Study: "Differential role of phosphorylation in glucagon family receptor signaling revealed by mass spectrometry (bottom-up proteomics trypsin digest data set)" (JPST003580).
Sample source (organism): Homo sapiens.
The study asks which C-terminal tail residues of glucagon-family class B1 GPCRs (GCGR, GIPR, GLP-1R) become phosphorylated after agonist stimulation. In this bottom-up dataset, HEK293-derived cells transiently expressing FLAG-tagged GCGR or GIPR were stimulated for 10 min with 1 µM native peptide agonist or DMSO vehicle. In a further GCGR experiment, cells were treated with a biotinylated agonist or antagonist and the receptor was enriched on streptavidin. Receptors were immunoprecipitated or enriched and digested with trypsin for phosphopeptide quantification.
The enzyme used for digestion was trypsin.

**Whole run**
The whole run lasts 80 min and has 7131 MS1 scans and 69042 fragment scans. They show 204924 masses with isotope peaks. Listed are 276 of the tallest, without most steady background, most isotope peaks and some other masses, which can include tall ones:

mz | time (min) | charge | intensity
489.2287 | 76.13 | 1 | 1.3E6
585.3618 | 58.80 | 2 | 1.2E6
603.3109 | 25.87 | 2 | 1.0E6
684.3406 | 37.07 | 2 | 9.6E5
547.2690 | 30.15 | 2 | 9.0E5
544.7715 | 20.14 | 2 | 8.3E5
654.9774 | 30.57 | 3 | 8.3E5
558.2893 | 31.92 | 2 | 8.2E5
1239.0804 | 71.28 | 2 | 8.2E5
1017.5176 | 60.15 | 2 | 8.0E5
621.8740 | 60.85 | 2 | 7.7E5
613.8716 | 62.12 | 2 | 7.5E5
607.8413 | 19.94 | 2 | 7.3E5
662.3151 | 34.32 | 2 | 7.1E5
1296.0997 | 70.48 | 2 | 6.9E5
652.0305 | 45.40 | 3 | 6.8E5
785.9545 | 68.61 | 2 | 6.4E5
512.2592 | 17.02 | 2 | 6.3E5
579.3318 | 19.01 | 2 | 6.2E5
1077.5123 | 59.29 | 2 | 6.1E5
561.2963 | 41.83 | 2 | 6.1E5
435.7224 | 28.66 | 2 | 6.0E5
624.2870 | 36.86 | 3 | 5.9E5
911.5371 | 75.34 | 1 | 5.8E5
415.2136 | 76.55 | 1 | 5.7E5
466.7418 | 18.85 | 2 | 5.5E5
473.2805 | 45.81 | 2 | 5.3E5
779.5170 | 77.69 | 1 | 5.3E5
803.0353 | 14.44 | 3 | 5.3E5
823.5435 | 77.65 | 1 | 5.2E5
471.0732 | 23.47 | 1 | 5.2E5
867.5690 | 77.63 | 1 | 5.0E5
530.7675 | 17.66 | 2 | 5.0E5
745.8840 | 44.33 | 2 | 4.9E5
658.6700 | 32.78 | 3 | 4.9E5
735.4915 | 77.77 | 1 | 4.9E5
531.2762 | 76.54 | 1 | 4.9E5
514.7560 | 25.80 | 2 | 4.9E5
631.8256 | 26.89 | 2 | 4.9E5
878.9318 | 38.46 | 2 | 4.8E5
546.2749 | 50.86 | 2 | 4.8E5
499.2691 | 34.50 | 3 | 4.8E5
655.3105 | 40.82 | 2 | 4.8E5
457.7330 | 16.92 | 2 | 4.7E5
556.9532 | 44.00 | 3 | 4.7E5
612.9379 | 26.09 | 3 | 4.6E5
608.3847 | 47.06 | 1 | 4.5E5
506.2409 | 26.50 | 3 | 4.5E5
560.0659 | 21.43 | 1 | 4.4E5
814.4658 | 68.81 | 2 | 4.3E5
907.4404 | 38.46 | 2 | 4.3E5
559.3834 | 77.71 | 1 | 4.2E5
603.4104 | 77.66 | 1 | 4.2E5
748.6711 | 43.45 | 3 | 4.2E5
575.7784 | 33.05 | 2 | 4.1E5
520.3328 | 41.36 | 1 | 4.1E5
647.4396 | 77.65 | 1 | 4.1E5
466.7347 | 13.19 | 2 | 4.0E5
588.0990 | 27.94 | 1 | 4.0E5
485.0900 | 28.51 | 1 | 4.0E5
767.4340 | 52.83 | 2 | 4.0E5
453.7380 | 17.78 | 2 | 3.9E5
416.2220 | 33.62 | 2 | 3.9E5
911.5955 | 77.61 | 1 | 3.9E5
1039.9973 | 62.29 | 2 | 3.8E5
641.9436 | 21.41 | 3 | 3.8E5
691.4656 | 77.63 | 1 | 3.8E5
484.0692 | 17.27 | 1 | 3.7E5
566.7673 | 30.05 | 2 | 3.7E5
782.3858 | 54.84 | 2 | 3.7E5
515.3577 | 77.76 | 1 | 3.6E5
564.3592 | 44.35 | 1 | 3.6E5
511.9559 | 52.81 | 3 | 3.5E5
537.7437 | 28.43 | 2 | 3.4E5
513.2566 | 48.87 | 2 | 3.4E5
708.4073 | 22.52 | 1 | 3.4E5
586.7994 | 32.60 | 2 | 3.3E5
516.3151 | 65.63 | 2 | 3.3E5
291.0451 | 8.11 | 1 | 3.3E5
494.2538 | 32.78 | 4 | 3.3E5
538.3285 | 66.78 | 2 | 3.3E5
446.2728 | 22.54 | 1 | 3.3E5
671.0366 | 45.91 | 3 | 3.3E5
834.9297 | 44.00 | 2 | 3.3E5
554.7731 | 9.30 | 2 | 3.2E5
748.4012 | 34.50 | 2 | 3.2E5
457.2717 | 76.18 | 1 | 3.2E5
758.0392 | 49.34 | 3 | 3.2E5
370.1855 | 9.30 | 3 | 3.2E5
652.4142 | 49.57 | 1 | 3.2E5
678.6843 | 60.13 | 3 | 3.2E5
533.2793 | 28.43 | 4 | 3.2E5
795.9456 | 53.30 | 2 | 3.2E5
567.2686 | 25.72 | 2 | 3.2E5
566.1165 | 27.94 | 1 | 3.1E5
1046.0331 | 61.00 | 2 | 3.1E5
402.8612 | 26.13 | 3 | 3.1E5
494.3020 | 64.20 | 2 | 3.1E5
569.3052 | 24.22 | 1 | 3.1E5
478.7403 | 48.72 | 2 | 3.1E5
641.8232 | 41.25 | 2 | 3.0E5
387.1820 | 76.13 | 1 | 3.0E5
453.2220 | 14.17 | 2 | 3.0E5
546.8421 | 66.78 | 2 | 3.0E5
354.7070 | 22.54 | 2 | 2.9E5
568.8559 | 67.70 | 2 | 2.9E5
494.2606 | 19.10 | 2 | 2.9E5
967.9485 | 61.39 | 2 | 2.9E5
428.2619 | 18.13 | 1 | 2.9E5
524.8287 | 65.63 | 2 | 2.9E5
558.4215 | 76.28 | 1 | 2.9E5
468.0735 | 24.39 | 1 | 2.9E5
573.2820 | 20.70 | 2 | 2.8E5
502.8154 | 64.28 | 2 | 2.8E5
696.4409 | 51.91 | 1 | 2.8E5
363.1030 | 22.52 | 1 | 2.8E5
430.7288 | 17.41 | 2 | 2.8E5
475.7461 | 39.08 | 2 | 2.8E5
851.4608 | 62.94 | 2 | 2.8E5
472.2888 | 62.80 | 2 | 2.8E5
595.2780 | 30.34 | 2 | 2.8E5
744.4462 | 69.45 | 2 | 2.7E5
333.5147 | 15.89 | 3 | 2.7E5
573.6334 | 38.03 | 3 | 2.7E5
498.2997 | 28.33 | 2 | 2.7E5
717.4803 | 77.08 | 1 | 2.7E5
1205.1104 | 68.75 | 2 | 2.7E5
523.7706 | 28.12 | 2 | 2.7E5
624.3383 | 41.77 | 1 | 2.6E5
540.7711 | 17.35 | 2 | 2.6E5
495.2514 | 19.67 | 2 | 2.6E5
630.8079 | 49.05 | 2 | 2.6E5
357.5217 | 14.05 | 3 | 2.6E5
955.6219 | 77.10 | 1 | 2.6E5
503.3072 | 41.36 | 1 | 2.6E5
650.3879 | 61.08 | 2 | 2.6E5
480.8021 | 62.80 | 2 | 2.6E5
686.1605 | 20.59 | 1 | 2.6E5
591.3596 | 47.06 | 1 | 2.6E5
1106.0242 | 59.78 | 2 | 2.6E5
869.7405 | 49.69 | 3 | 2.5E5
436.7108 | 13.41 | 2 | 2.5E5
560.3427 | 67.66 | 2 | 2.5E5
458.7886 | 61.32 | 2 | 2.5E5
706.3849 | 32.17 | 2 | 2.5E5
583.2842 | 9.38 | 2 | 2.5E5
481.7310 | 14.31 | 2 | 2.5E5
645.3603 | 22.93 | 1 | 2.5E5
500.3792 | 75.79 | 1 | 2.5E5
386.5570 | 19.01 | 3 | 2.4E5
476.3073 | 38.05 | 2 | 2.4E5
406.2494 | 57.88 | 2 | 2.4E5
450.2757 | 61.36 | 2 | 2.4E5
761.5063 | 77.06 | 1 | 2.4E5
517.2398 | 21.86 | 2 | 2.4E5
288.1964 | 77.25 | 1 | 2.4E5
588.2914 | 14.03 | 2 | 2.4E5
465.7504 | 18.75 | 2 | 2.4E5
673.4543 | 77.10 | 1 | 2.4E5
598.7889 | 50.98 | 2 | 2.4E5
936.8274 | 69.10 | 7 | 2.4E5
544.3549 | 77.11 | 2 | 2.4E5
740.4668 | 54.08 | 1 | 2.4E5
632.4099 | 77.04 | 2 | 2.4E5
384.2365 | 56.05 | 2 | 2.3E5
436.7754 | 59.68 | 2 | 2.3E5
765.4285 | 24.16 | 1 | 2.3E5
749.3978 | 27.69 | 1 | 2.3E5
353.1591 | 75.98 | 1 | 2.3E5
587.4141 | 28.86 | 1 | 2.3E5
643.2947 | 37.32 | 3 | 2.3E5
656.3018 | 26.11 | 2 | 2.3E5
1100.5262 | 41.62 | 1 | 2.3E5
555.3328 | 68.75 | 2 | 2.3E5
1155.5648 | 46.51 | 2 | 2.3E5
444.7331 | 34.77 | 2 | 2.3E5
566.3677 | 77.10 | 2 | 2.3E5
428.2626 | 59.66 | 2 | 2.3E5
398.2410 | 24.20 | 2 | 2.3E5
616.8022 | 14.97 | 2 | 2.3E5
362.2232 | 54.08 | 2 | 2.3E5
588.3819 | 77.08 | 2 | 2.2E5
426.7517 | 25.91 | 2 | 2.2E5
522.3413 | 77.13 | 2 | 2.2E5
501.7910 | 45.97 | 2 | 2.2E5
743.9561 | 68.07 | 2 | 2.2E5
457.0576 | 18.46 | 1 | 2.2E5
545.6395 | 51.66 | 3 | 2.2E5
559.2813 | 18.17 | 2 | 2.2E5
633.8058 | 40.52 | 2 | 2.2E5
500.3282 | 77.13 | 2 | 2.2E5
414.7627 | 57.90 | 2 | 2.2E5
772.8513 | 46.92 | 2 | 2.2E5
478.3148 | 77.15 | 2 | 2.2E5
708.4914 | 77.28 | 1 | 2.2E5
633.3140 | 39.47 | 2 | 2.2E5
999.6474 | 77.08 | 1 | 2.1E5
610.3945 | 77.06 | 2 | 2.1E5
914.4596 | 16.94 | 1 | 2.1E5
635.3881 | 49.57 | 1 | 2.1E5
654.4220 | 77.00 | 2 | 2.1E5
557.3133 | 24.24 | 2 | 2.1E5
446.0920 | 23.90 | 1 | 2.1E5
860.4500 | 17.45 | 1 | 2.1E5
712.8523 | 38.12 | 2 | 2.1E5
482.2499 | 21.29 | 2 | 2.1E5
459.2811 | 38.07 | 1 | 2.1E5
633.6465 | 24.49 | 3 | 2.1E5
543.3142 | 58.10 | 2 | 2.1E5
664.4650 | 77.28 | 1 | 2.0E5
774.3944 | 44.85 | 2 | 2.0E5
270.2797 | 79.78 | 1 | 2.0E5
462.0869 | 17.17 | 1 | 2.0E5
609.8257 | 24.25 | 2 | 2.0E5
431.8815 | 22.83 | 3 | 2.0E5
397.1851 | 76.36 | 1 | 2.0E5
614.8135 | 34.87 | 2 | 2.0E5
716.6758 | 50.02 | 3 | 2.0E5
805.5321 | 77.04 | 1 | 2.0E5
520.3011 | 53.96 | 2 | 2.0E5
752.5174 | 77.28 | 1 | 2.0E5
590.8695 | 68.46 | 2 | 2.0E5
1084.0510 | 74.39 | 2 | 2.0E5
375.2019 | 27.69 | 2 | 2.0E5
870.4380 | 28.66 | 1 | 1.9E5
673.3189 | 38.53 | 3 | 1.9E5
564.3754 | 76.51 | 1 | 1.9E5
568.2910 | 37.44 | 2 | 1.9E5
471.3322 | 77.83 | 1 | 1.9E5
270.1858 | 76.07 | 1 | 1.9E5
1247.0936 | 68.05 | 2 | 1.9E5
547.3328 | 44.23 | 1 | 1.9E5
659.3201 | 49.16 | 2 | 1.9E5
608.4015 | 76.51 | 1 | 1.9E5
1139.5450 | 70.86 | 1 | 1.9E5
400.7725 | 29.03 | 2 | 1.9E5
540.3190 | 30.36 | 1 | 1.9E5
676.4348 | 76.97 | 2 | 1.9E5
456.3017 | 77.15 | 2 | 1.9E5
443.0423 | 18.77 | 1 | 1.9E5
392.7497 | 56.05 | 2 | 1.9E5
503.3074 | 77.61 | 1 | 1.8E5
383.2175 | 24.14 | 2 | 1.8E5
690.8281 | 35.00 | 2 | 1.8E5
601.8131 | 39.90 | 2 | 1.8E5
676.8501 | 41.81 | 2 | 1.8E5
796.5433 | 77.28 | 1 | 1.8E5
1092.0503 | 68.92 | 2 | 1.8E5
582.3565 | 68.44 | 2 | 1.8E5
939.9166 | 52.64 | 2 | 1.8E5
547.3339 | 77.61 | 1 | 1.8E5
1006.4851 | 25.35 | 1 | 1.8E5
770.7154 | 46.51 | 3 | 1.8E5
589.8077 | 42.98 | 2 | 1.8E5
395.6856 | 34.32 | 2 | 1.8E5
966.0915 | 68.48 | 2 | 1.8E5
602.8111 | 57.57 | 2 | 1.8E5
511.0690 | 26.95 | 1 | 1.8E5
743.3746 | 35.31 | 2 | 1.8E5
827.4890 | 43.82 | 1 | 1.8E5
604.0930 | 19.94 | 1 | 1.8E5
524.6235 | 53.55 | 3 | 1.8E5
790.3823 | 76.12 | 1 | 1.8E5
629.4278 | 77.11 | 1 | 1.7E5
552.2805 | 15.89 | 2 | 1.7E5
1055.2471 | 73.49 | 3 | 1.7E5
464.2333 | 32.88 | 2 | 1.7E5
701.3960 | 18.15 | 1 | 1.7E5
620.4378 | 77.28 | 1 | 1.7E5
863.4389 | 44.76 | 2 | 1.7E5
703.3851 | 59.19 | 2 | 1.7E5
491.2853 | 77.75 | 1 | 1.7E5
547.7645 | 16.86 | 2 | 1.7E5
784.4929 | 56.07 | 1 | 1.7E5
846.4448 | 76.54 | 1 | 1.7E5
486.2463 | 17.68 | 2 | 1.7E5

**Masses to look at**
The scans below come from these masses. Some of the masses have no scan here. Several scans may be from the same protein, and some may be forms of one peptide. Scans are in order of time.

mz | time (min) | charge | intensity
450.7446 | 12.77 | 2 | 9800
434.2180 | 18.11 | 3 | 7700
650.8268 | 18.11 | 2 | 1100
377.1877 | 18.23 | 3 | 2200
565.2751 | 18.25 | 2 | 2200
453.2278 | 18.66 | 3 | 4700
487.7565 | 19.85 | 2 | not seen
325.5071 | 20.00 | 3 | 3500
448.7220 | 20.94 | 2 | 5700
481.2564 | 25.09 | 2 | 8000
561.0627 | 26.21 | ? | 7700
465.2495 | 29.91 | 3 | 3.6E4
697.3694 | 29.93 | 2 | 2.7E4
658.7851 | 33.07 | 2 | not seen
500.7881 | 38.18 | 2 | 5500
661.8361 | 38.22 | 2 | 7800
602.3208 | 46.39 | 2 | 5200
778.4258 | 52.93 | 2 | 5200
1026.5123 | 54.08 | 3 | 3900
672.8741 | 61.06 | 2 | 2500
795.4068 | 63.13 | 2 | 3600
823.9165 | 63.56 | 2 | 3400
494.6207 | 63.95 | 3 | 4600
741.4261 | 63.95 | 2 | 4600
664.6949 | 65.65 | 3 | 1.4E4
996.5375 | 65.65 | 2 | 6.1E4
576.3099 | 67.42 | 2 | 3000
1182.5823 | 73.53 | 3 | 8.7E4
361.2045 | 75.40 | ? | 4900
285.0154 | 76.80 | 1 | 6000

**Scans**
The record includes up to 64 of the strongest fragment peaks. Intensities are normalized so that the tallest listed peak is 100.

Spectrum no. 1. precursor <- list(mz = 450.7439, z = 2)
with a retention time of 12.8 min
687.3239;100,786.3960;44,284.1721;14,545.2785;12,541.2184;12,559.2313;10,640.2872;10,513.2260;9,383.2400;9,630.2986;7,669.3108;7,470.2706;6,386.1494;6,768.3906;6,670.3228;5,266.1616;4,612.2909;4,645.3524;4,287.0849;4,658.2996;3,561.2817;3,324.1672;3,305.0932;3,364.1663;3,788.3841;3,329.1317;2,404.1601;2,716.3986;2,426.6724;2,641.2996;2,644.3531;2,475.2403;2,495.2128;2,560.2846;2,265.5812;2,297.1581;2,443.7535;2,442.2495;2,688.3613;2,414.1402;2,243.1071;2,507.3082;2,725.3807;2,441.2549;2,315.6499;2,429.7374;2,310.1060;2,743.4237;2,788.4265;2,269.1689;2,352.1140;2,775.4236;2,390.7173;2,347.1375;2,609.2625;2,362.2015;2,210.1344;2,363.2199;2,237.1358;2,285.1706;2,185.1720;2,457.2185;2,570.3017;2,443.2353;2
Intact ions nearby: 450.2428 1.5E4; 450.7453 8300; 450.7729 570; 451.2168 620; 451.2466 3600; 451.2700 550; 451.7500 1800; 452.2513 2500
Peak labels: nothing assigned
Call: unassigned
A peptide near this m/z would explain some peaks: IVGC(cam)SVHK (2+, m/z 450.24): y(2) = 284.17, y(3) = 383.24, y(4) = 470.27, y(5) = 630.30, y(6) = 687.32, y(7) = 786.40

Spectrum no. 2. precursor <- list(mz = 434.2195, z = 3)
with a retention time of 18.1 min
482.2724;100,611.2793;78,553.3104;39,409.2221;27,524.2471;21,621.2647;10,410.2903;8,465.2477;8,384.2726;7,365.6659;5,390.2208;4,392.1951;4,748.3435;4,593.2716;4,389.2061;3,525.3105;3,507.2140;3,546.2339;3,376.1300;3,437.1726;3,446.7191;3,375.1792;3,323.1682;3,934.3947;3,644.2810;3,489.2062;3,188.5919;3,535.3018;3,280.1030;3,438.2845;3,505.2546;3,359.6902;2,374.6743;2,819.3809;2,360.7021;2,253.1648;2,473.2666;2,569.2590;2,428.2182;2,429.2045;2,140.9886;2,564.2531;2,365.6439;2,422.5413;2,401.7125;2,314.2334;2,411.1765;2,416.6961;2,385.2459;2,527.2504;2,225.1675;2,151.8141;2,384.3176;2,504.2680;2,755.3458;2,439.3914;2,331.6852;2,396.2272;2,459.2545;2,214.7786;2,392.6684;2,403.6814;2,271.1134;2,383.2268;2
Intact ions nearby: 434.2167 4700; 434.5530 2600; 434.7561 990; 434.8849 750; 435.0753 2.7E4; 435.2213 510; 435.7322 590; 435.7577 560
Peak labels: y(3) +YAR = 409.22, y(4) +D = 524.25, y(5) +S = 611.28, y(6) +H = 748.34, y(6)^2 = 374.67, y(7) +A = 819.38, y(8) +D = 934.39, b(4) = 482.27, b(5) +A = 553.31, b(7)^2 +HS = 389.21, b(8)^2 +D = 446.72, y(3)-NH3 = 392.20, y(4)-NH3 = 507.21, y(5)-H2O = 593.27, y(6)-H2O^2 = 365.67, y(10)-NH3^2 = 564.25, b(2)-NH3 = 253.16, b(4)-NH3 = 465.25, b(5)-H2O = 535.30, p-H2O^3 = 428.22
Call: RLPDAHSDYAR
Assignment confidence: 99%

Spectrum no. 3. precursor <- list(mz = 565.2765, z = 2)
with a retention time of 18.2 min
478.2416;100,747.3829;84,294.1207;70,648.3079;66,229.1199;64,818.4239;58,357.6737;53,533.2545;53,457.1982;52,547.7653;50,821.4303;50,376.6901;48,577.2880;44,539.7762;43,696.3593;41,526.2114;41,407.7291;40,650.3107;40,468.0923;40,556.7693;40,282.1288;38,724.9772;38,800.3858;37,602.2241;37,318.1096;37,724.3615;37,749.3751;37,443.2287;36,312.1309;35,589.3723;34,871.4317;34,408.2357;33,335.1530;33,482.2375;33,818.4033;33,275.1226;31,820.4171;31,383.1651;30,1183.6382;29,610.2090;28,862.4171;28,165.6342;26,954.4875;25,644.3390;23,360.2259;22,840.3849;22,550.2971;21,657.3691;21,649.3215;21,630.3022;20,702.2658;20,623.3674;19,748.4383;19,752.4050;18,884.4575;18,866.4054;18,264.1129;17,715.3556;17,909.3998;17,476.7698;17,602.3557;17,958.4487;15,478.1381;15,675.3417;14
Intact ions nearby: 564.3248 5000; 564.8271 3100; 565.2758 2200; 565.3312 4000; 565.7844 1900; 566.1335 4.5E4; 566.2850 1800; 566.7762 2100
Peak labels: y(2) +C(cam)R = 335.15, y(5) +ELA = 648.31, y(6) +V = 747.38, y(7) +A = 818.42, y(8)^2 +H = 478.24, b(3) +SSH = 312.13, b(4) +A = 383.17, b(5) +V = 482.24, b(7) +EL = 724.36, y(5)-H2O = 630.30, b(3)-H2O = 294.12, p-NH3^2 = 556.77
Call: SSHAVELAC(cam)R
Assignment confidence: 99%

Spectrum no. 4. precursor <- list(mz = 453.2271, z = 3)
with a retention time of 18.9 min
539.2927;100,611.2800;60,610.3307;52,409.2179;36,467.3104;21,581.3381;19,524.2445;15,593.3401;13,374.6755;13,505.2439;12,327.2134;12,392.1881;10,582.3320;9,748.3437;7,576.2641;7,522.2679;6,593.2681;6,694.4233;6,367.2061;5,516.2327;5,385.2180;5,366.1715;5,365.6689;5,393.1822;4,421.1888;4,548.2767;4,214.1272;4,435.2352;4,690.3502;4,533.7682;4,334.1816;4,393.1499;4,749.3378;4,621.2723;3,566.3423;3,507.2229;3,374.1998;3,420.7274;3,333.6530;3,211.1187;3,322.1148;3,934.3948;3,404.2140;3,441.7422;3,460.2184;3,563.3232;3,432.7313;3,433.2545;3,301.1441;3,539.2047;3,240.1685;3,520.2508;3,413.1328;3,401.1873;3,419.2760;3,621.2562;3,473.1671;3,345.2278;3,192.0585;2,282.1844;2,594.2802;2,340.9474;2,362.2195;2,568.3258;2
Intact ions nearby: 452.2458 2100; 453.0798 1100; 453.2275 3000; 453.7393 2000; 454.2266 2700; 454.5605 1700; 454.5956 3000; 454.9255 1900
Relative to scan 2, the neutral mass is about 57.02 Da heavier. Shared peaks include scan 2's y(3), y(4), y(5), y(6), y(6)^2 and y(8). Moved by the same mass: that scan's b(4) to 539.29, b(5) to 610.33.
Peak labels: y(3) +YAR = 409.22, y(4) +D = 524.24, y(5) +S = 611.28, y(6) +H = 748.34, y(6)^2 = 374.68, y(8) +DA = 934.39, y(9)^2 +P = 516.23, b(1) +(cam)-R = 214.13, b(2) +L = 327.21, b(4) +PD = 539.29, b(5) +A = 610.33, b(6)^2 +H = 374.20, y(3)-NH3 = 392.19, y(4)-NH3 = 507.22, y(5)-H2O = 593.27, y(6)-H2O^2 = 365.67, y(7)-H2O^2 = 401.19, b(4)-NH3 = 522.27, a(5) = 582.33
Call: (cam)-RLPDAHSDYAR
Assignment confidence: 85%

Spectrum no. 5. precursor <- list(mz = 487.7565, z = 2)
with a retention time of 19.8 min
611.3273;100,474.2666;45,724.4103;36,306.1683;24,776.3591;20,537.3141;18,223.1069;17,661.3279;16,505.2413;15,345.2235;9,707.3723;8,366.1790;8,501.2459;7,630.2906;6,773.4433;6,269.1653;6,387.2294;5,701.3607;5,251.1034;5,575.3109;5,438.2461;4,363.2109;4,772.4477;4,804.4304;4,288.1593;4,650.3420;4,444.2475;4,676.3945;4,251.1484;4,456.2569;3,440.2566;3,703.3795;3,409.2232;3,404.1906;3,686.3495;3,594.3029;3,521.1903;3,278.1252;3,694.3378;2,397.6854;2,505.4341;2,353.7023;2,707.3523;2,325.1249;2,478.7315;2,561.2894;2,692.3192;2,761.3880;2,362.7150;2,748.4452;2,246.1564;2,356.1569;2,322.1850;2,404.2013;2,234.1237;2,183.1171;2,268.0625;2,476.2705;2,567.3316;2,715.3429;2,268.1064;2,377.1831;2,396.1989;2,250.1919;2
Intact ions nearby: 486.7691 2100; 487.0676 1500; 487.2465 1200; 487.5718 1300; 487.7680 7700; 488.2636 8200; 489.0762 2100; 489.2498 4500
Peak labels: y(2) +AR = 246.16, y(3) +V = 345.22, y(4) +E = 474.27, y(5) +H = 611.33, y(5)^2 = 306.17, y(6) +I = 724.41, y(7)^2 +Y = 444.25, b(2) +SY = 251.10, b(4) +IH = 501.25, b(5) +E = 630.29, y(4)-H2O = 456.26, y(5)-NH3 = 594.30, y(6)-H2O^2 = 353.70, a(2) = 223.11, int. IH = 251.15, int. HEV = 366.18
Call: SYIHEVAR
Assignment confidence: 99%
Probably mixed in: SLDGVTNDR (2+, m/z 488.74): y(3) = 404.19, y(4) = 505.24, y(6) = 661.33, y(7) = 776.36

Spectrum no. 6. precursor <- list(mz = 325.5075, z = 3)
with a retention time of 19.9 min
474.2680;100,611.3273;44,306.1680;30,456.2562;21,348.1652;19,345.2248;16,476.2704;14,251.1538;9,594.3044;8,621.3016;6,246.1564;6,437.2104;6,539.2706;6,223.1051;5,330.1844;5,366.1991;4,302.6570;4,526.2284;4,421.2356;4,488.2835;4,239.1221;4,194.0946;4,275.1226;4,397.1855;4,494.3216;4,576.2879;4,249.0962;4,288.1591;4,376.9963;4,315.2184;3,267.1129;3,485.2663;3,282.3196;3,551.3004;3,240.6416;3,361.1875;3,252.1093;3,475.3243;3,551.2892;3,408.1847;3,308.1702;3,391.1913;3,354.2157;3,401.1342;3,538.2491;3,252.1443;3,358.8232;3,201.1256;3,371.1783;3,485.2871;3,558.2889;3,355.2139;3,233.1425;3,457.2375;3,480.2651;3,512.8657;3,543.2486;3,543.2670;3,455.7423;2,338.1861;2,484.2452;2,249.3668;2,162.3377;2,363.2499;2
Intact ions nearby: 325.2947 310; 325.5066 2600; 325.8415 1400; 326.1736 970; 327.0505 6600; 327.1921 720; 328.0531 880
Same neutral mass as scan 5, in a different charge state and at about the same time. Shared peaks include that scan's y(2), y(3), y(4), y(5) and y(5)^2.
Peak labels: y(2) +AR = 246.16, y(3) +V = 345.22, y(4) +E = 474.27, y(5) +H = 611.33, y(5)^2 = 306.17, y(4)-H2O = 456.26, y(4)-NH3 = 457.24, y(5)-NH3 = 594.30, a(2) = 223.11
Call: SYIHEVAR
Assignment confidence: 99%

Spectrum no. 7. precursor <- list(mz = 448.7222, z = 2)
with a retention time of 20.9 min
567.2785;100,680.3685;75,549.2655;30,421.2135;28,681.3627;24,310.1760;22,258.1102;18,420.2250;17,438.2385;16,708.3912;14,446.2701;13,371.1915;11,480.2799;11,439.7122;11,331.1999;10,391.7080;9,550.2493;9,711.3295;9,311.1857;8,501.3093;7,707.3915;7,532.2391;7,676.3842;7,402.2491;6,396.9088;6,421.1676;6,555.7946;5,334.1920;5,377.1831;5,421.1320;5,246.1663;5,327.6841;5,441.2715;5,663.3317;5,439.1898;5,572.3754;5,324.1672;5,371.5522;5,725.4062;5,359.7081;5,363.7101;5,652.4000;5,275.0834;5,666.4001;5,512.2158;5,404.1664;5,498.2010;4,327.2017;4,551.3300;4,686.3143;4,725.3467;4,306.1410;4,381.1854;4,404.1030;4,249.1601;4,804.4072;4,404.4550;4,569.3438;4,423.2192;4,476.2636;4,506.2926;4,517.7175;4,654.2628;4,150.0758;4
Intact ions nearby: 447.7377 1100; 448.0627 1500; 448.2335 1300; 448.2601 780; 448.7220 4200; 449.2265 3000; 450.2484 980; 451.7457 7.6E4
Peak labels: y(2) +YK = 310.18, y(3) +Q = 438.24, y(4) +E = 567.28, y(5) +I = 680.37, y(3)-H2O = 420.23, y(3)-NH3 = 421.21, y(4)-H2O = 549.27, y(4)-NH3 = 550.25, y(5)-NH3 = 663.33, p-H2O^2 = 439.71, int. EQ = 258.11, int. IEQ = 371.19
Call: DTIEQYK
Assignment confidence: 98%

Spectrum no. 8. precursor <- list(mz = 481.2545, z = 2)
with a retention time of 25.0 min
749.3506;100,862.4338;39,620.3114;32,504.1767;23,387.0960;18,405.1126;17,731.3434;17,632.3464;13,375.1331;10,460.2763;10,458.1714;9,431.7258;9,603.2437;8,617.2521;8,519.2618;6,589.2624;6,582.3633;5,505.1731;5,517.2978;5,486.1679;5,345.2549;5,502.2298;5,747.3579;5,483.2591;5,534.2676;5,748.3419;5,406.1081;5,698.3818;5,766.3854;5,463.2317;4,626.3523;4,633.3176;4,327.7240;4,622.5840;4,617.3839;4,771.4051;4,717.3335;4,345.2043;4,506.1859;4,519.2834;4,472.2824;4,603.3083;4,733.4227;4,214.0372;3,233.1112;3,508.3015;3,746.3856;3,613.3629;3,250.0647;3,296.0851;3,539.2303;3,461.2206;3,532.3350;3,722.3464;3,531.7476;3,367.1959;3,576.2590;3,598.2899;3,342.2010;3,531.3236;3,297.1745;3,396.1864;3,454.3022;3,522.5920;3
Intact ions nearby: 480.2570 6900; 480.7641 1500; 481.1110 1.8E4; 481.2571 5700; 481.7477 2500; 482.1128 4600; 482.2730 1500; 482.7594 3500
Peak labels: y(3) +VVK = 345.25, y(4) +D = 460.28, y(5) +C(cam) = 620.31, y(6) +E = 749.35, y(7) +I = 862.43, y(7)^2 = 431.73, b(3) +VIE = 342.20, b(4) +C(cam) = 502.23, b(5) +D = 617.25, y(6)-H2O = 731.34, a(5) = 589.26, int. C(cam)DV = 375.13, int. EC(cam)DV = 504.18
Call: VIEC(cam)DVVK
Assignment confidence: 99%

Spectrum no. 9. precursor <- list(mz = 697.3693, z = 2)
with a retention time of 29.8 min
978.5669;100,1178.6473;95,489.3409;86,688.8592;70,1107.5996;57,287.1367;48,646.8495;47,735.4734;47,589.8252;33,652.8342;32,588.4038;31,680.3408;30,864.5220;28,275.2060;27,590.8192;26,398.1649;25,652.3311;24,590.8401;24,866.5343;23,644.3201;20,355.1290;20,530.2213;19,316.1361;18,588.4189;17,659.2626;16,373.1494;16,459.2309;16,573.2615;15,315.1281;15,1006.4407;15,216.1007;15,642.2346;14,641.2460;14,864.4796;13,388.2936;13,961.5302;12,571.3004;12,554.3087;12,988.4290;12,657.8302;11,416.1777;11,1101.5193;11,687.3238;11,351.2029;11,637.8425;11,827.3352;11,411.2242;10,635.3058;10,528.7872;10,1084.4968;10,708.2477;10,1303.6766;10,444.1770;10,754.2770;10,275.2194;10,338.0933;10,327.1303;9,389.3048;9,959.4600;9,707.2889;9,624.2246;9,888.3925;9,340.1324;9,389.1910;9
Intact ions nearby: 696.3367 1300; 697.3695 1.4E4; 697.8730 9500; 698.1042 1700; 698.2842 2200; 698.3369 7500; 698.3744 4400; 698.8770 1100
Peak labels: y(2) +KK = 275.21, y(3) +I = 388.29, y(4) +T = 489.34, y(5) +V = 588.40, y(6) +F = 735.47, y(7) +E = 864.52, y(8) +N = 978.57, y(9) +E = 1107.60, y(9)^2 = 554.31, y(10) +A = 1178.65, y(10)^2 = 589.83, y(11)^2 +N = 646.85, b(2) +TN = 216.10, b(3) +A = 287.14, b(4) +E = 416.18, b(5) +N = 530.22, b(6) +E = 659.26, b(9) +FVT = 1006.44, y(8)-NH3 = 961.53, y(11)-H2O^2 = 637.84, b(4)-H2O = 398.16, b(6)-H2O = 641.25, b(6)-NH3 = 642.23, b(9)-H2O = 988.43, b(10)-H2O = 1101.52, p-NH3^2 = 688.86, int. NAE = 315.13, int. AENE = 444.18
Call: TNAENEFVTIKK
Assignment confidence: 99%

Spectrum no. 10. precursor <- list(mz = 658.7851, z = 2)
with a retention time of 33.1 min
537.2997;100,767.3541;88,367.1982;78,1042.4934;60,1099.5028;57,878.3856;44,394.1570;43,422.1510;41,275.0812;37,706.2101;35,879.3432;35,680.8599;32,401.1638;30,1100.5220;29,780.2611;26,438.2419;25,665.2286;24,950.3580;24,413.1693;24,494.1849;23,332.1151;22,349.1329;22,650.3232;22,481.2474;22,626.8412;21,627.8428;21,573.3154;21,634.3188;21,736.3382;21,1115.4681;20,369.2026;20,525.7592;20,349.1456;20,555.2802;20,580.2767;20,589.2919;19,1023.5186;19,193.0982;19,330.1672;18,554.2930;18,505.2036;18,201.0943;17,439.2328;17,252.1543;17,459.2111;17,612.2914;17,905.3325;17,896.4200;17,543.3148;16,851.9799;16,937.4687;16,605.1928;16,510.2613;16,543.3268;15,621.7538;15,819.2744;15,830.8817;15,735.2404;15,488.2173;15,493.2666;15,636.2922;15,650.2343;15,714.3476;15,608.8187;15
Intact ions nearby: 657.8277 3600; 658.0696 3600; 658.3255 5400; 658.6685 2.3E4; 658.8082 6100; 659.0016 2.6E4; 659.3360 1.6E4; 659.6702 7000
Peak labels: y(3) +YGK = 367.20, y(4) +A = 438.24, y(5) +V = 537.30, y(7) +DD = 767.35, y(9) +FQ = 1042.49, y(10) +G = 1099.50, b(2) +(cam)-C(cam)G = 275.08, b(3) +F = 422.15, b(5) +QD = 665.23, b(6) +D = 780.26, b(7) +V = 879.34, b(8) +A = 950.36, y(6)-H2O = 634.32, y(8)-NH3 = 878.39, a(3) = 394.16, int. DDVA = 401.16
Call: (cam)-C(cam)GFQDDVAYGK
Assignment confidence: 90%

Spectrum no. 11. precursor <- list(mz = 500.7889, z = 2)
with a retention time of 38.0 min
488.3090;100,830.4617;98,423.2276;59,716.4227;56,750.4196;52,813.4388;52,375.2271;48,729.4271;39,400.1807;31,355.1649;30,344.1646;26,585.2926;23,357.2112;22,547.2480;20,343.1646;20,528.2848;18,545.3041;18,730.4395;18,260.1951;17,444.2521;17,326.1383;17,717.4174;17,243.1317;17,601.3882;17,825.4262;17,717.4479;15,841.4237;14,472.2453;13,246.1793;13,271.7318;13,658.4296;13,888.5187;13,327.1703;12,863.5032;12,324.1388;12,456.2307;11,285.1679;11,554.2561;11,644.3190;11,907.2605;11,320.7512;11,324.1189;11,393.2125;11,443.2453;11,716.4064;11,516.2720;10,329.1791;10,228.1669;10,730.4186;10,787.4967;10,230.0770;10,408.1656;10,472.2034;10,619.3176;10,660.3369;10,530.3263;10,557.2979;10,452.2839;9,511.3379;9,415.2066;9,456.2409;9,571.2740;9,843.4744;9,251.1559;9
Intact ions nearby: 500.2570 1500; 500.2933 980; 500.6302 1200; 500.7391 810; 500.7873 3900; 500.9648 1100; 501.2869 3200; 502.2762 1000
Peak labels: y(2) +VK = 246.18, y(3) +E = 375.23, y(4) +I = 488.31, y(5) +I = 601.39, y(6) +D = 716.42, y(7) +N = 830.46, b(3) +(cam)-IND = 400.18, y(3)-H2O = 357.21, y(7)-NH3 = 813.44
Call: (cam)-INDIIEVK
Assignment confidence: 70%

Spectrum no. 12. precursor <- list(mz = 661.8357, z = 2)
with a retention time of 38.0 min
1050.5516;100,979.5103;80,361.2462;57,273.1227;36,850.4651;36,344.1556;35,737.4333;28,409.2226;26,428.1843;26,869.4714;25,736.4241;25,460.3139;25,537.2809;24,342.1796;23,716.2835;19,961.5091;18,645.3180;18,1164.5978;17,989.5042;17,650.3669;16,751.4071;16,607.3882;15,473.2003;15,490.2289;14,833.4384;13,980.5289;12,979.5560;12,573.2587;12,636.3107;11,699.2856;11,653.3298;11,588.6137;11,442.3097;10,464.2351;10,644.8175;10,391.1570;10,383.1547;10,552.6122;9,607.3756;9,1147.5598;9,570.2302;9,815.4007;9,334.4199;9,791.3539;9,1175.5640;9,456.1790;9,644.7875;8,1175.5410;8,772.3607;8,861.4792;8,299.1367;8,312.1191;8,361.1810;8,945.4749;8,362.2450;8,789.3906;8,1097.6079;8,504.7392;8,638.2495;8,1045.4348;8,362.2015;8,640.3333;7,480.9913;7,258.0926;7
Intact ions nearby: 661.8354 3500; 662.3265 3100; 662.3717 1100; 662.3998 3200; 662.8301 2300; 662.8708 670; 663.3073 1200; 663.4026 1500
Peak labels: y(3) +TIK = 361.25, y(4) +V = 460.31, y(5) +F = 607.38, y(6) +E = 736.42, y(7) +N = 850.47, y(8) +E = 979.51, y(9) +A = 1050.55, y(10) +N = 1164.60, b(2) +(cam)-TN = 273.12, b(3) +A = 344.16, b(4) +E = 473.20, b(6) +NE = 716.28, y(4)-H2O = 442.31, y(7)-NH3 = 833.44, y(8)-H2O = 961.51, y(10)-NH3 = 1147.56, b(4)-NH3 = 456.18, p-NH3^2 = 653.33, int. NEFV = 490.23
Call: (cam)-TNAENEFVTIK
Assignment confidence: 90%

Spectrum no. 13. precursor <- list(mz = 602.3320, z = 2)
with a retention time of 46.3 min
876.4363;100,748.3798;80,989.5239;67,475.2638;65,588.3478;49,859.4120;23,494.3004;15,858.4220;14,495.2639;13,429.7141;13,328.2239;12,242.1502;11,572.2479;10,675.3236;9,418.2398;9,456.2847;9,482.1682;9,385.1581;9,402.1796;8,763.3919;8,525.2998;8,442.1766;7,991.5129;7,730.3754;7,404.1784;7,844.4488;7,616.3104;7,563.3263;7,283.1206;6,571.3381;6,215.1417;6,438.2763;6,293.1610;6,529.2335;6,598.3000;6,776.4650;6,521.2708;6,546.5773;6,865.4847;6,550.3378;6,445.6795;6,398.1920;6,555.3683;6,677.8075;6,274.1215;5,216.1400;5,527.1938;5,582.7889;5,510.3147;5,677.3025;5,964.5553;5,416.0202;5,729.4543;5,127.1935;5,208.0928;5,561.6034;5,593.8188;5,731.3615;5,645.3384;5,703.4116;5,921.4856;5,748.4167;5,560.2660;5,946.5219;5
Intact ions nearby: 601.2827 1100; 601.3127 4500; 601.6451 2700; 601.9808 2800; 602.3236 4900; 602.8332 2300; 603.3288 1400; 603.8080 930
Peak labels: y(4) = 418.24, y(5) +G = 475.26, y(6) +L = 588.35, y(7) +C(cam) = 748.38, y(8) +Q = 876.44, y(9) +I = 989.52, y(9)^2 = 495.26, b(2) +TL = 215.14, b(3) +I = 328.22, b(4) +Q = 456.28, b(5) +C(cam) = 616.31, y(7)-H2O = 730.38, y(8)-H2O = 858.42, y(8)-NH3 = 859.41, y(8)-H2O^2 = 429.71, b(4)-H2O = 438.28, b(5)-H2O = 598.30, p-NH3^2 = 593.82, int. IQ = 242.15, int. C(cam)L = 274.12, int. IQC(cam) = 402.18
Call: TLIQC(cam)LGSVGR
Assignment confidence: 99%

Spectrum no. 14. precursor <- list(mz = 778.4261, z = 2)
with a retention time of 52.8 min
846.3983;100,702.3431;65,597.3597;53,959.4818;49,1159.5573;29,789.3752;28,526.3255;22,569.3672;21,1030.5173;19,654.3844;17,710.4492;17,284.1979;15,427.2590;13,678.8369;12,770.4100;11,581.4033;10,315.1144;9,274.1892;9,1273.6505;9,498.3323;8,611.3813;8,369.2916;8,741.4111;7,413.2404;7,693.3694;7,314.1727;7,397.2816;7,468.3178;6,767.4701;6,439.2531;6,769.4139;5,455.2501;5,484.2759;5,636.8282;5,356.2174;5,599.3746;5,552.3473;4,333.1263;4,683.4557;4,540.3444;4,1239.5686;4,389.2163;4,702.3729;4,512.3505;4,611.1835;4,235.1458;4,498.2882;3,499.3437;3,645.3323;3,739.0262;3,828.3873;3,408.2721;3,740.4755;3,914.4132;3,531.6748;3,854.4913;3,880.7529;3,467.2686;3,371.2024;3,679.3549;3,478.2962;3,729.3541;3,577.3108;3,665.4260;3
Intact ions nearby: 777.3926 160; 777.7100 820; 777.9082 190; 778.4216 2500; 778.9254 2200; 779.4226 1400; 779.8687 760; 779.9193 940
Peak labels: y(2) +VR = 274.19, y(3) +D = 389.22, y(6) +PSE = 702.34, y(7) +S = 789.38, y(8) +G = 846.40, y(9) +L = 959.48, y(10) +A = 1030.52, y(11) +E = 1159.56, y(12)^2 +L = 636.83, y(13)^2 +L = 693.37, b(3) +AVL = 284.20, b(4) +L = 397.28, b(5) +E = 526.33, b(6) +A = 597.36, b(7) +L = 710.45, b(8) +G = 767.47, b(9) +S = 854.49, y(3)-H2O = 371.20, y(8)-H2O = 828.39, a(5) = 498.33, a(6) = 569.37, p-H2O^2 = 769.41, int. LEA = 314.17, int. LLE = 356.22, int. LLEA = 427.26
Call: AVLLEALGSPSEDVR
Assignment confidence: 99%

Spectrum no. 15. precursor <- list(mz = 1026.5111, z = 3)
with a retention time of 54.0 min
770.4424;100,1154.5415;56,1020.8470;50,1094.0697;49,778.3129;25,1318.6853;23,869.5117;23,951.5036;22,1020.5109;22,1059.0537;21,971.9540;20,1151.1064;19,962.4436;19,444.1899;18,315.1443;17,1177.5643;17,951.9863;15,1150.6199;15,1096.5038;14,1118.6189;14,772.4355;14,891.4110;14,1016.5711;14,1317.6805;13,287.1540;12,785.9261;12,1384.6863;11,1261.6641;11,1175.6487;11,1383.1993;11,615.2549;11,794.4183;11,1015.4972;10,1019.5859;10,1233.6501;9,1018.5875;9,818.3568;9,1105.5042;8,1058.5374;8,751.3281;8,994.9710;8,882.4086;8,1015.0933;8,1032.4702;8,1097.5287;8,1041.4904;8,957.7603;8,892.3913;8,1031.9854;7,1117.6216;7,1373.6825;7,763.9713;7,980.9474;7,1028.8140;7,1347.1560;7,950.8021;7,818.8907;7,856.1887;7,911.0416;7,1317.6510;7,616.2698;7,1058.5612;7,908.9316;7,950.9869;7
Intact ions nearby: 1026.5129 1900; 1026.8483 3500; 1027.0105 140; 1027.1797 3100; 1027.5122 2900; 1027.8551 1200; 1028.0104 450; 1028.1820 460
Peak labels: y(7) = 770.44, y(8) +V = 869.51, y(9) +F = 1016.57, y(10) +T = 1117.62, y(12) +SG = 1261.66, y(15)^2 +PQT = 794.42, y(18)^2 +PDT = 950.99, y(20)^2 +SK = 1058.56, y(21)^2 +A = 1094.07, y(22)^2 +L = 1150.62, y(25)^2 +GNY = 1317.68, b(2) +(cam)-AW = 315.14, b(3) +E = 444.19, b(5) +GN = 615.25, b(6) +Y = 778.31, b(7) +L = 891.41, b(8) +A = 962.44, b(10) +SK = 1177.56, b(16)^2 = 908.93, b(18)^2 +SG = 980.95, b(21)^2 +TFV = 1154.54, y(26)-NH3^2 = 1373.68, b(18)-H2O^2 = 971.95, b(20)-NH3^2 = 1096.50, a(2) = 287.15, p-H2O^3 = 1020.51, p-NH3^3 = 1020.85
Call: (cam)-AWEGNYLASKPDTPQTSGTFVPVANELK
Assignment confidence: 40%

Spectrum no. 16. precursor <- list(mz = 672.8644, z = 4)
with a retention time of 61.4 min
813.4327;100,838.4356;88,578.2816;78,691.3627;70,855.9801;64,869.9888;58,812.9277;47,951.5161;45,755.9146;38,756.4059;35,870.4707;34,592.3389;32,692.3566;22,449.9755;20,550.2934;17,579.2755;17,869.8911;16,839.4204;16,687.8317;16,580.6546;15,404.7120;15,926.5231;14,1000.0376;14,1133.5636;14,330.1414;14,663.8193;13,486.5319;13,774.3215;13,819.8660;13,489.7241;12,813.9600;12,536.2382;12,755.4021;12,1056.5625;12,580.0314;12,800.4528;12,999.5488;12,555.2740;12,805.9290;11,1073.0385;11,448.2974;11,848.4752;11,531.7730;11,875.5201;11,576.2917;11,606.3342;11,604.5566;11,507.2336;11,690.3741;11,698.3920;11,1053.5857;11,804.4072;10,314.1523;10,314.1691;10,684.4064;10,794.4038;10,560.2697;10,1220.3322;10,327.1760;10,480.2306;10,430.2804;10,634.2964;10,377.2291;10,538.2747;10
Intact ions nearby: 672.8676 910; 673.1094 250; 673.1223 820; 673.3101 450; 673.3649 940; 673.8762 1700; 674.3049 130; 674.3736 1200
Peak labels: y(5) = 578.28, y(6) +L = 691.36, y(7) +F = 838.44, y(8) +I = 951.52, b(10)^2 = 606.33, b(12)^2 +IA = 698.39, b(13)^2 +D = 755.91, b(14)^2 +N = 812.93, b(17)^2 +IIF = 999.55, y(5)-H2O = 560.27, b(6)-NH3^2 = 404.71, b(14)-NH3^2 = 804.41
Call: (cam)-NNVRRQATTIIADNIIFLSDQTK
Assignment confidence: 30%

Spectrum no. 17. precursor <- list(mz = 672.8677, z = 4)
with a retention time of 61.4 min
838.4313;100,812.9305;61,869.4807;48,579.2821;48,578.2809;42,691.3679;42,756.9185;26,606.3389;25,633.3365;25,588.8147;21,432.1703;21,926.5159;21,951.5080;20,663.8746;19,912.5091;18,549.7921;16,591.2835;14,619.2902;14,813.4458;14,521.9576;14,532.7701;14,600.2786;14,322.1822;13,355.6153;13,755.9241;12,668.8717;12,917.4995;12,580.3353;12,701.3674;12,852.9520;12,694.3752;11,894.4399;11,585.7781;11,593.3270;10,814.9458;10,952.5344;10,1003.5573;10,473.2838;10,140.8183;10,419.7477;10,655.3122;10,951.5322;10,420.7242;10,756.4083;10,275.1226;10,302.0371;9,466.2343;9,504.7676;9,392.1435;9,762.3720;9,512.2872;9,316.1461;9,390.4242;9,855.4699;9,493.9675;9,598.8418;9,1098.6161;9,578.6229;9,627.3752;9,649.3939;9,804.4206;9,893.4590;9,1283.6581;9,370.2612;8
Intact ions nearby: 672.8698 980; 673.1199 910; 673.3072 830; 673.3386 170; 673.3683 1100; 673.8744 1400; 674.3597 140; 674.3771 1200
Peak labels: y(5) = 578.28, y(6) +L = 691.37, y(7) +F = 838.43, y(8) +I = 951.51, b(9)^2 = 549.79, b(10)^2 +I = 606.34, b(14)^2 = 812.93, b(15)^2 +I = 869.48, b(14)-NH3^2 = 804.42, b(16)-NH3^2 = 917.50, int. SDQT = 432.17
Call: (cam)-NNVRRQATTIIADNIIFLSDQTK
Assignment confidence: 35%

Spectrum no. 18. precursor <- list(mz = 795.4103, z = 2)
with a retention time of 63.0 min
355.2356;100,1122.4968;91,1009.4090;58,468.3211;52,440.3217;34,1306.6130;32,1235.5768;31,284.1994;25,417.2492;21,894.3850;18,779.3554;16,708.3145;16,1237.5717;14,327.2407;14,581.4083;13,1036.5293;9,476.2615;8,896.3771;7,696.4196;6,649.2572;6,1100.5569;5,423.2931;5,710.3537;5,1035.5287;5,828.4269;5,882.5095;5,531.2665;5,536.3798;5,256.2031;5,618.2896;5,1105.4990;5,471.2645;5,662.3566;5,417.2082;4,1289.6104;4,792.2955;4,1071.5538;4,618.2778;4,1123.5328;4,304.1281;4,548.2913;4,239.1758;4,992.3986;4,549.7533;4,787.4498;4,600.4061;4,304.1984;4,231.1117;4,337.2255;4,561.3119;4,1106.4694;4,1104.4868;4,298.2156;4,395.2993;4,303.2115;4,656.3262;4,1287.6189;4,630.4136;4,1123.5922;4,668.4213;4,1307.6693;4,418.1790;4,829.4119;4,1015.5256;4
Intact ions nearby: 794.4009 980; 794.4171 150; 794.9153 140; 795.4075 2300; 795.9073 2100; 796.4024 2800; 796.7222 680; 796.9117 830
Peak labels: y(4) = 417.25, y(5) +M = 548.29, y(6) +C(cam) = 708.31, y(7) +A = 779.36, y(8) +D = 894.39, y(9) +D = 1009.41, y(10) +L = 1122.50, y(11) +I = 1235.58, y(11)^2 = 618.29, y(12) +A = 1306.61, y(13)^2 +I = 710.35, b(3) +GII = 284.20, b(4) +A = 355.24, b(5) +I = 468.32, b(6) +L = 581.41, b(7) +D = 696.42, b(9) +DA = 882.51, b(12) +C(cam)MN = 1287.62, y(5)-NH3 = 531.27, y(9)-NH3 = 992.40, y(10)-H2O = 1104.49, y(12)-NH3 = 1289.61, b(4)-H2O = 337.23, a(3) = 256.20, a(4) = 327.24, a(5) = 440.32, int. IIA = 298.22, y(10)-H2O isotope = 1105.50
Call: GIIAILDDAC(cam)MNVGK
Assignment confidence: 99%

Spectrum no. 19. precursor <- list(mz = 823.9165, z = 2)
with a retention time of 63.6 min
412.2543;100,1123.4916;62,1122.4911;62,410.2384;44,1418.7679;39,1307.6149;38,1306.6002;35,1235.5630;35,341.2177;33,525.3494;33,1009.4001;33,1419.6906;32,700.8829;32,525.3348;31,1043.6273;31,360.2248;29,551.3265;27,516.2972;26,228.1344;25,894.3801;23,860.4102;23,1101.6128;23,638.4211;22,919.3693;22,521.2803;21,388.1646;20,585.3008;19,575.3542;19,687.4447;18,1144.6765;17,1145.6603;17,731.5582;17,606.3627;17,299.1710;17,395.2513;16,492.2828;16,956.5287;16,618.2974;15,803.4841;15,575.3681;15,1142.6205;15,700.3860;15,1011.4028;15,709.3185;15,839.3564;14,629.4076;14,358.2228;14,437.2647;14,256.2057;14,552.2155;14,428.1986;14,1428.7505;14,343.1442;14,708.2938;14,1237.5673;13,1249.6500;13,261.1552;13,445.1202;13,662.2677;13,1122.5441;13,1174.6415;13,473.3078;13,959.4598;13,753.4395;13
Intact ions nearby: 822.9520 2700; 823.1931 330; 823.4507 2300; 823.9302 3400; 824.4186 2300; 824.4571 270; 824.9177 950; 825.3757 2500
Peak labels: y(8) = 894.38, y(9) +D = 1009.40, y(10) +L = 1122.49, y(11) +I = 1235.56, y(11)^2 = 618.30, y(12) +A = 1306.60, y(13) +I = 1419.69, b(2) +(cam)-GI = 228.13, b(3) +I = 341.22, b(4) +A = 412.25, b(5) +I = 525.33, b(6) +L = 638.42, b(7) +D = 753.44, y(10) isotope = 1123.49, y(12) isotope = 1307.61
Call: (cam)-GIIAILDDAC(cam)MNVGK
Assignment confidence: 40%

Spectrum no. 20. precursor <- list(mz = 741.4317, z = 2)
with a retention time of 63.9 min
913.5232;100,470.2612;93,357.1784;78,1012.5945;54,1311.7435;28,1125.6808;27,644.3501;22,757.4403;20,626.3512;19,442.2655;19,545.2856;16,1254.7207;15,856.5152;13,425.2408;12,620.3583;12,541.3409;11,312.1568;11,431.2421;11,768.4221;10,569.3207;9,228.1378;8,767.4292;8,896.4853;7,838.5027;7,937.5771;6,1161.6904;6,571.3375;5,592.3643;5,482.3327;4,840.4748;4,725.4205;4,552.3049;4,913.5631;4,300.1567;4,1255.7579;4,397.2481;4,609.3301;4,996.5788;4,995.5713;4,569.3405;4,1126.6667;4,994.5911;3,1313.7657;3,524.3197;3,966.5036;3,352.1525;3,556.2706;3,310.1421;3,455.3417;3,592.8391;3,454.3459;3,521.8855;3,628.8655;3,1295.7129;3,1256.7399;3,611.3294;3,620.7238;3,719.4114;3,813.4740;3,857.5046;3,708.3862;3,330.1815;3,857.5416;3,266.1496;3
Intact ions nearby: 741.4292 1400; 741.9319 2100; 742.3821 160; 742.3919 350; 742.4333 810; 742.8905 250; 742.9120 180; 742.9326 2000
Peak labels: y(3) +HFK = 431.24, y(4) +N = 545.29, y(5) +V = 644.35, y(6) +L = 757.44, y(7) +V = 856.52, y(8) +G = 913.52, y(9) +V = 1012.59, y(10) +L = 1125.68, y(11) +E = 1254.72, y(12) +G = 1311.74, b(2) +(cam)-IG = 228.14, b(3) +E = 357.18, b(4) +L = 470.26, b(5) +V = 569.32, b(6) +G = 626.35, b(7) +V = 725.42, b(8) +L = 838.50, b(9) +V = 937.58, y(8)-NH3 = 896.49, y(9)-NH3 = 995.57, a(4) = 442.27, int. GEL = 300.16, y(9)-NH3 isotope = 996.58
Call: (cam)-IGELVGVLVNHFK
Assignment confidence: 90%

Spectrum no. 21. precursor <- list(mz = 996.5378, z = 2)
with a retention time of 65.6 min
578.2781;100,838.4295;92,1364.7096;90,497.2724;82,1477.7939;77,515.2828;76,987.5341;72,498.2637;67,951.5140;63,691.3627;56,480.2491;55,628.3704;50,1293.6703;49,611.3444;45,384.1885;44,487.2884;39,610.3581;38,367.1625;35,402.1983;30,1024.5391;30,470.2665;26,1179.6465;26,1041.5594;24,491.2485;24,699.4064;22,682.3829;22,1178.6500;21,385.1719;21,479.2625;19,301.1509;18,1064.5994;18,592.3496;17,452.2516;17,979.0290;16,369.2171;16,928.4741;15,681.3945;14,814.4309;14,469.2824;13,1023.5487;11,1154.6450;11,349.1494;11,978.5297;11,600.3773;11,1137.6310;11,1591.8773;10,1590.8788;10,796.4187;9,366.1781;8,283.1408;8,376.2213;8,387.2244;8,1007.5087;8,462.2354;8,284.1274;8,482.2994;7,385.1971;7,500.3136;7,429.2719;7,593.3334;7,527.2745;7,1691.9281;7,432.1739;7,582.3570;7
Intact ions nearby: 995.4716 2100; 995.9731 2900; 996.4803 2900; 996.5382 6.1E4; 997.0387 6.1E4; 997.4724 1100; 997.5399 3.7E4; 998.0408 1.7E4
Peak labels: y(3) +QTK = 376.22, y(4) +D = 491.25, y(5) +S = 578.28, y(6) +L = 691.36, y(7) +F = 838.43, y(8) +I = 951.51, y(9) +I = 1064.60, y(10) +N = 1178.65, y(11) +D = 1293.67, y(12) +A = 1364.71, y(13) +I = 1477.79, y(14) +I = 1590.88, y(15) +T = 1691.93, b(3) +QAT = 301.15, b(4) +T = 402.20, b(5) +I = 515.28, b(6) +I = 628.37, b(7) +A = 699.41, b(8) +D = 814.43, b(9) +N = 928.47, b(10) +I = 1041.56, b(11) +I = 1154.65, b(3)-H2O = 283.14, b(3)-NH3 = 284.13, b(4)-H2O = 384.19, b(4)-NH3 = 385.17, b(5)-H2O = 497.27, b(6)-H2O = 610.36, b(6)-NH3 = 611.34, b(7)-H2O = 681.39, b(7)-NH3 = 682.38, b(8)-H2O = 796.42, b(10)-H2O = 1023.55, b(10)-NH3 = 1024.54, a(5) = 487.29, p-H2O^2 = 987.53, int. ATTI = 387.22, int. TTII = 429.27, int. SDQT = 432.17, y(10) isotope = 1179.65, y(14) isotope = 1591.88
Call: QATTIIADNIIFLSDQTK
Assignment confidence: 99%

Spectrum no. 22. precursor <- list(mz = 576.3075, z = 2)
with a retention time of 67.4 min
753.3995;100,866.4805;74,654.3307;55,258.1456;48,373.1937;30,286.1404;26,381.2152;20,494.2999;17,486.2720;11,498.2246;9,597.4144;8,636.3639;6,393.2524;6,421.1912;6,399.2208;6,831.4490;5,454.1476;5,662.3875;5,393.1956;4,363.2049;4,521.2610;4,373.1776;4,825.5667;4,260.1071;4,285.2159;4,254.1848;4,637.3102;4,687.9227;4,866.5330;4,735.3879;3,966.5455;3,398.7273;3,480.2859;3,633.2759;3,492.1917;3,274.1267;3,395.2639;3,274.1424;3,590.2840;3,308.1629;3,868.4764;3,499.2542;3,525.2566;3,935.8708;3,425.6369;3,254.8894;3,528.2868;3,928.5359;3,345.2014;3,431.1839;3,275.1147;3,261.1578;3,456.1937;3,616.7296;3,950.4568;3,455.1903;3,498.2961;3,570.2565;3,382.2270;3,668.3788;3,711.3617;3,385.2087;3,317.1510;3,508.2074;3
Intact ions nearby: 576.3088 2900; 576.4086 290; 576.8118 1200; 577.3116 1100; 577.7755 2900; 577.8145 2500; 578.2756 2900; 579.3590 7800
Peak labels: y(3) +FSK = 381.22, y(4) +L = 494.30, y(5) +C(cam) = 654.33, y(6) +V = 753.40, y(7) +I = 866.48, b(2) +(cam)-DL = 286.14, b(3) +I = 399.22, b(4) +V = 498.30, y(3)-H2O = 363.20, y(5)-NH3 = 637.31, y(6)-H2O = 735.39, b(4)-H2O = 480.29, a(2) = 258.15, int. VC(cam) = 260.11, int. IVC(cam) = 373.19, int. C(cam)LF = 421.19
Call: (cam)-DLIVC(cam)LFSK
Assignment confidence: 65%
Lower-ranked matches: D(cam)LIVC(cam)LFSK (5%)
Same sequence; the site is what is uncertain.

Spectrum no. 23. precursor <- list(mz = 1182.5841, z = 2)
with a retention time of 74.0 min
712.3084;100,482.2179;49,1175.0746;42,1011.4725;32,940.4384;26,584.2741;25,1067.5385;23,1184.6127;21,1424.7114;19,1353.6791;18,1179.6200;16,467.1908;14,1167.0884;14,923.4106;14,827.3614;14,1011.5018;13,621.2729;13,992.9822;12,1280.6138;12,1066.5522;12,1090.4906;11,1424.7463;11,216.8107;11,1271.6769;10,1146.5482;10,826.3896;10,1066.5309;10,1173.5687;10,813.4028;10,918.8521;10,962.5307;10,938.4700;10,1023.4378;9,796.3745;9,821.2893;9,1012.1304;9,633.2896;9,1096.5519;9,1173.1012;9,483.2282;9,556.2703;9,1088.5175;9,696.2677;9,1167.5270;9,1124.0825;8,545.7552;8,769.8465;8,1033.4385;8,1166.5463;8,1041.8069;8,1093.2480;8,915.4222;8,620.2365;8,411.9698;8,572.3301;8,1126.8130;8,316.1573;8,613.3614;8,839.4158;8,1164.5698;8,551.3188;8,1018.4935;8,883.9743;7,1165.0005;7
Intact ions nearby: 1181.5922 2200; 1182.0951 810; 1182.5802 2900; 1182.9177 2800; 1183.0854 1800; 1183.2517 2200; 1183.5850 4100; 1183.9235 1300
Peak labels: y(3) +C(cam)FR = 482.22, y(5) +TE = 712.31, y(7) +LI = 938.47, y(8) +Q = 1066.53, y(9) +L = 1179.62, y(11) +SS = 1353.68, y(12) +A = 1424.71, y(19)^2 = 1096.55, b(5) = 584.27, b(7) +EN = 827.36, b(8) +L = 940.44, b(9) +A = 1011.47, b(4)-H2O = 467.19, b(8)-NH3 = 923.41, b(11)-H2O = 1167.53, b(12)-H2O = 1280.61, a(5) = 556.27, p-H2O^2 = 1173.57
Call: (cam)-DPSQVENLASSLQLITEC(cam)FR
Assignment confidence: 85%

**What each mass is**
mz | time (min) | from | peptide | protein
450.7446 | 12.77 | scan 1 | unassigned | -
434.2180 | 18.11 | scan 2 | RLPDAHSDYAR | RBM14
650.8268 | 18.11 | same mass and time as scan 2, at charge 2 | RLPDAHSDYAR | RBM14
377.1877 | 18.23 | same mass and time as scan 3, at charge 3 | SSHAVELAC(cam)R | ATXN10
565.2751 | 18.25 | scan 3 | SSHAVELAC(cam)R | ATXN10
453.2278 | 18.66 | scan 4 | (cam)-RLPDAHSDYAR | RBM14
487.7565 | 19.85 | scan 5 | SYIHEVAR | MYO1D
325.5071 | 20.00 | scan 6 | SYIHEVAR | MYO1D
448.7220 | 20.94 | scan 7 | DTIEQYK | MYO1D
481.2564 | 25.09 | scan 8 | VIEC(cam)DVVK | RBM14
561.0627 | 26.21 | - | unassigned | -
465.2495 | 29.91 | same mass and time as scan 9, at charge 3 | TNAENEFVTIKK | KRT1 (or a close relative), a contaminant
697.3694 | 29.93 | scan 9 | TNAENEFVTIKK | KRT1 (or a close relative), a contaminant
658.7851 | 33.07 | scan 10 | (cam)-C(cam)GFQDDVAYGK | MYO1D
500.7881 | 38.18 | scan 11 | (cam)-INDIIEVK (uncertain) | MYO1D, if the peptide is right
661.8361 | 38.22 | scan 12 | (cam)-TNAENEFVTIK | KRT1 (or a close relative), a contaminant
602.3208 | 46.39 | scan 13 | TLIQC(cam)LGSVGR | CAND2
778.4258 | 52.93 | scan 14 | AVLLEALGSPSEDVR | CAND2
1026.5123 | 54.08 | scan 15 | (cam)-AWEGNYLASKPDTPQTSGTFVPVANELK (only a guess) | MYO1D, if the peptide is right
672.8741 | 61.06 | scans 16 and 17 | (cam)-NNVRRQATTIIADNIIFLSDQTK (only a guess) | SSBP1, if the peptide is right
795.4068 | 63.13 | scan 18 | GIIAILDDAC(cam)MNVGK | MYO1D
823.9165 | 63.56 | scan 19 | (cam)-GIIAILDDAC(cam)MNVGK (only a guess) | MYO1D, if the peptide is right
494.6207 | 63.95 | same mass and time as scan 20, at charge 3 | (cam)-IGELVGVLVNHFK | MYO1D
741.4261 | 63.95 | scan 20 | (cam)-IGELVGVLVNHFK | MYO1D
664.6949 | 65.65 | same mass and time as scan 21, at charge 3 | QATTIIADNIIFLSDQTK | SSBP1
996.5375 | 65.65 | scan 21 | QATTIIADNIIFLSDQTK | SSBP1
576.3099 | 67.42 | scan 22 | (cam)-DLIVC(cam)LFSK (uncertain) | MYO1D, if the peptide is right
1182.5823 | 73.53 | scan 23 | (cam)-DPSQVENLASSLQLITEC(cam)FR | ATXN10
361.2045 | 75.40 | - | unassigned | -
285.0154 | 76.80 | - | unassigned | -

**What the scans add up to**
- Scans 2, 4 and 8: 2 peptides of RNA-binding protein 14 (RBM14, Q96PK6). These scans cover residues 105-112 and 637-647 of its 669 residues.
- Scans 3 and 23: 2 peptides of Ataxin-10 (ATXN10, Q9UBB4). These scans cover residues 57-86 of its 475 residues.
- Scans 5, 6, 7, 10, 18 and 20: 5 peptides of Unconventional myosin-Id (MYO1D, O94832). These scans cover residues 61-67, 451-465, 666-676, 738-745 and 942-954 of its 1006 residues. Scans 11, 15, 19 and 22 may belong here too.
- Scans 9 and 12: 2 peptides of Keratin, type II cytoskeletal 1 (KRT1, P04264), a common contaminant. These scans cover residues 278-289 of its 644 residues.
- Scans 13 and 14: 2 peptides of Cullin-associated NEDD8-dissociated protein 2 (CAND2, O75155). These scans cover residues 236-246 and 864-878 of its 1236 residues.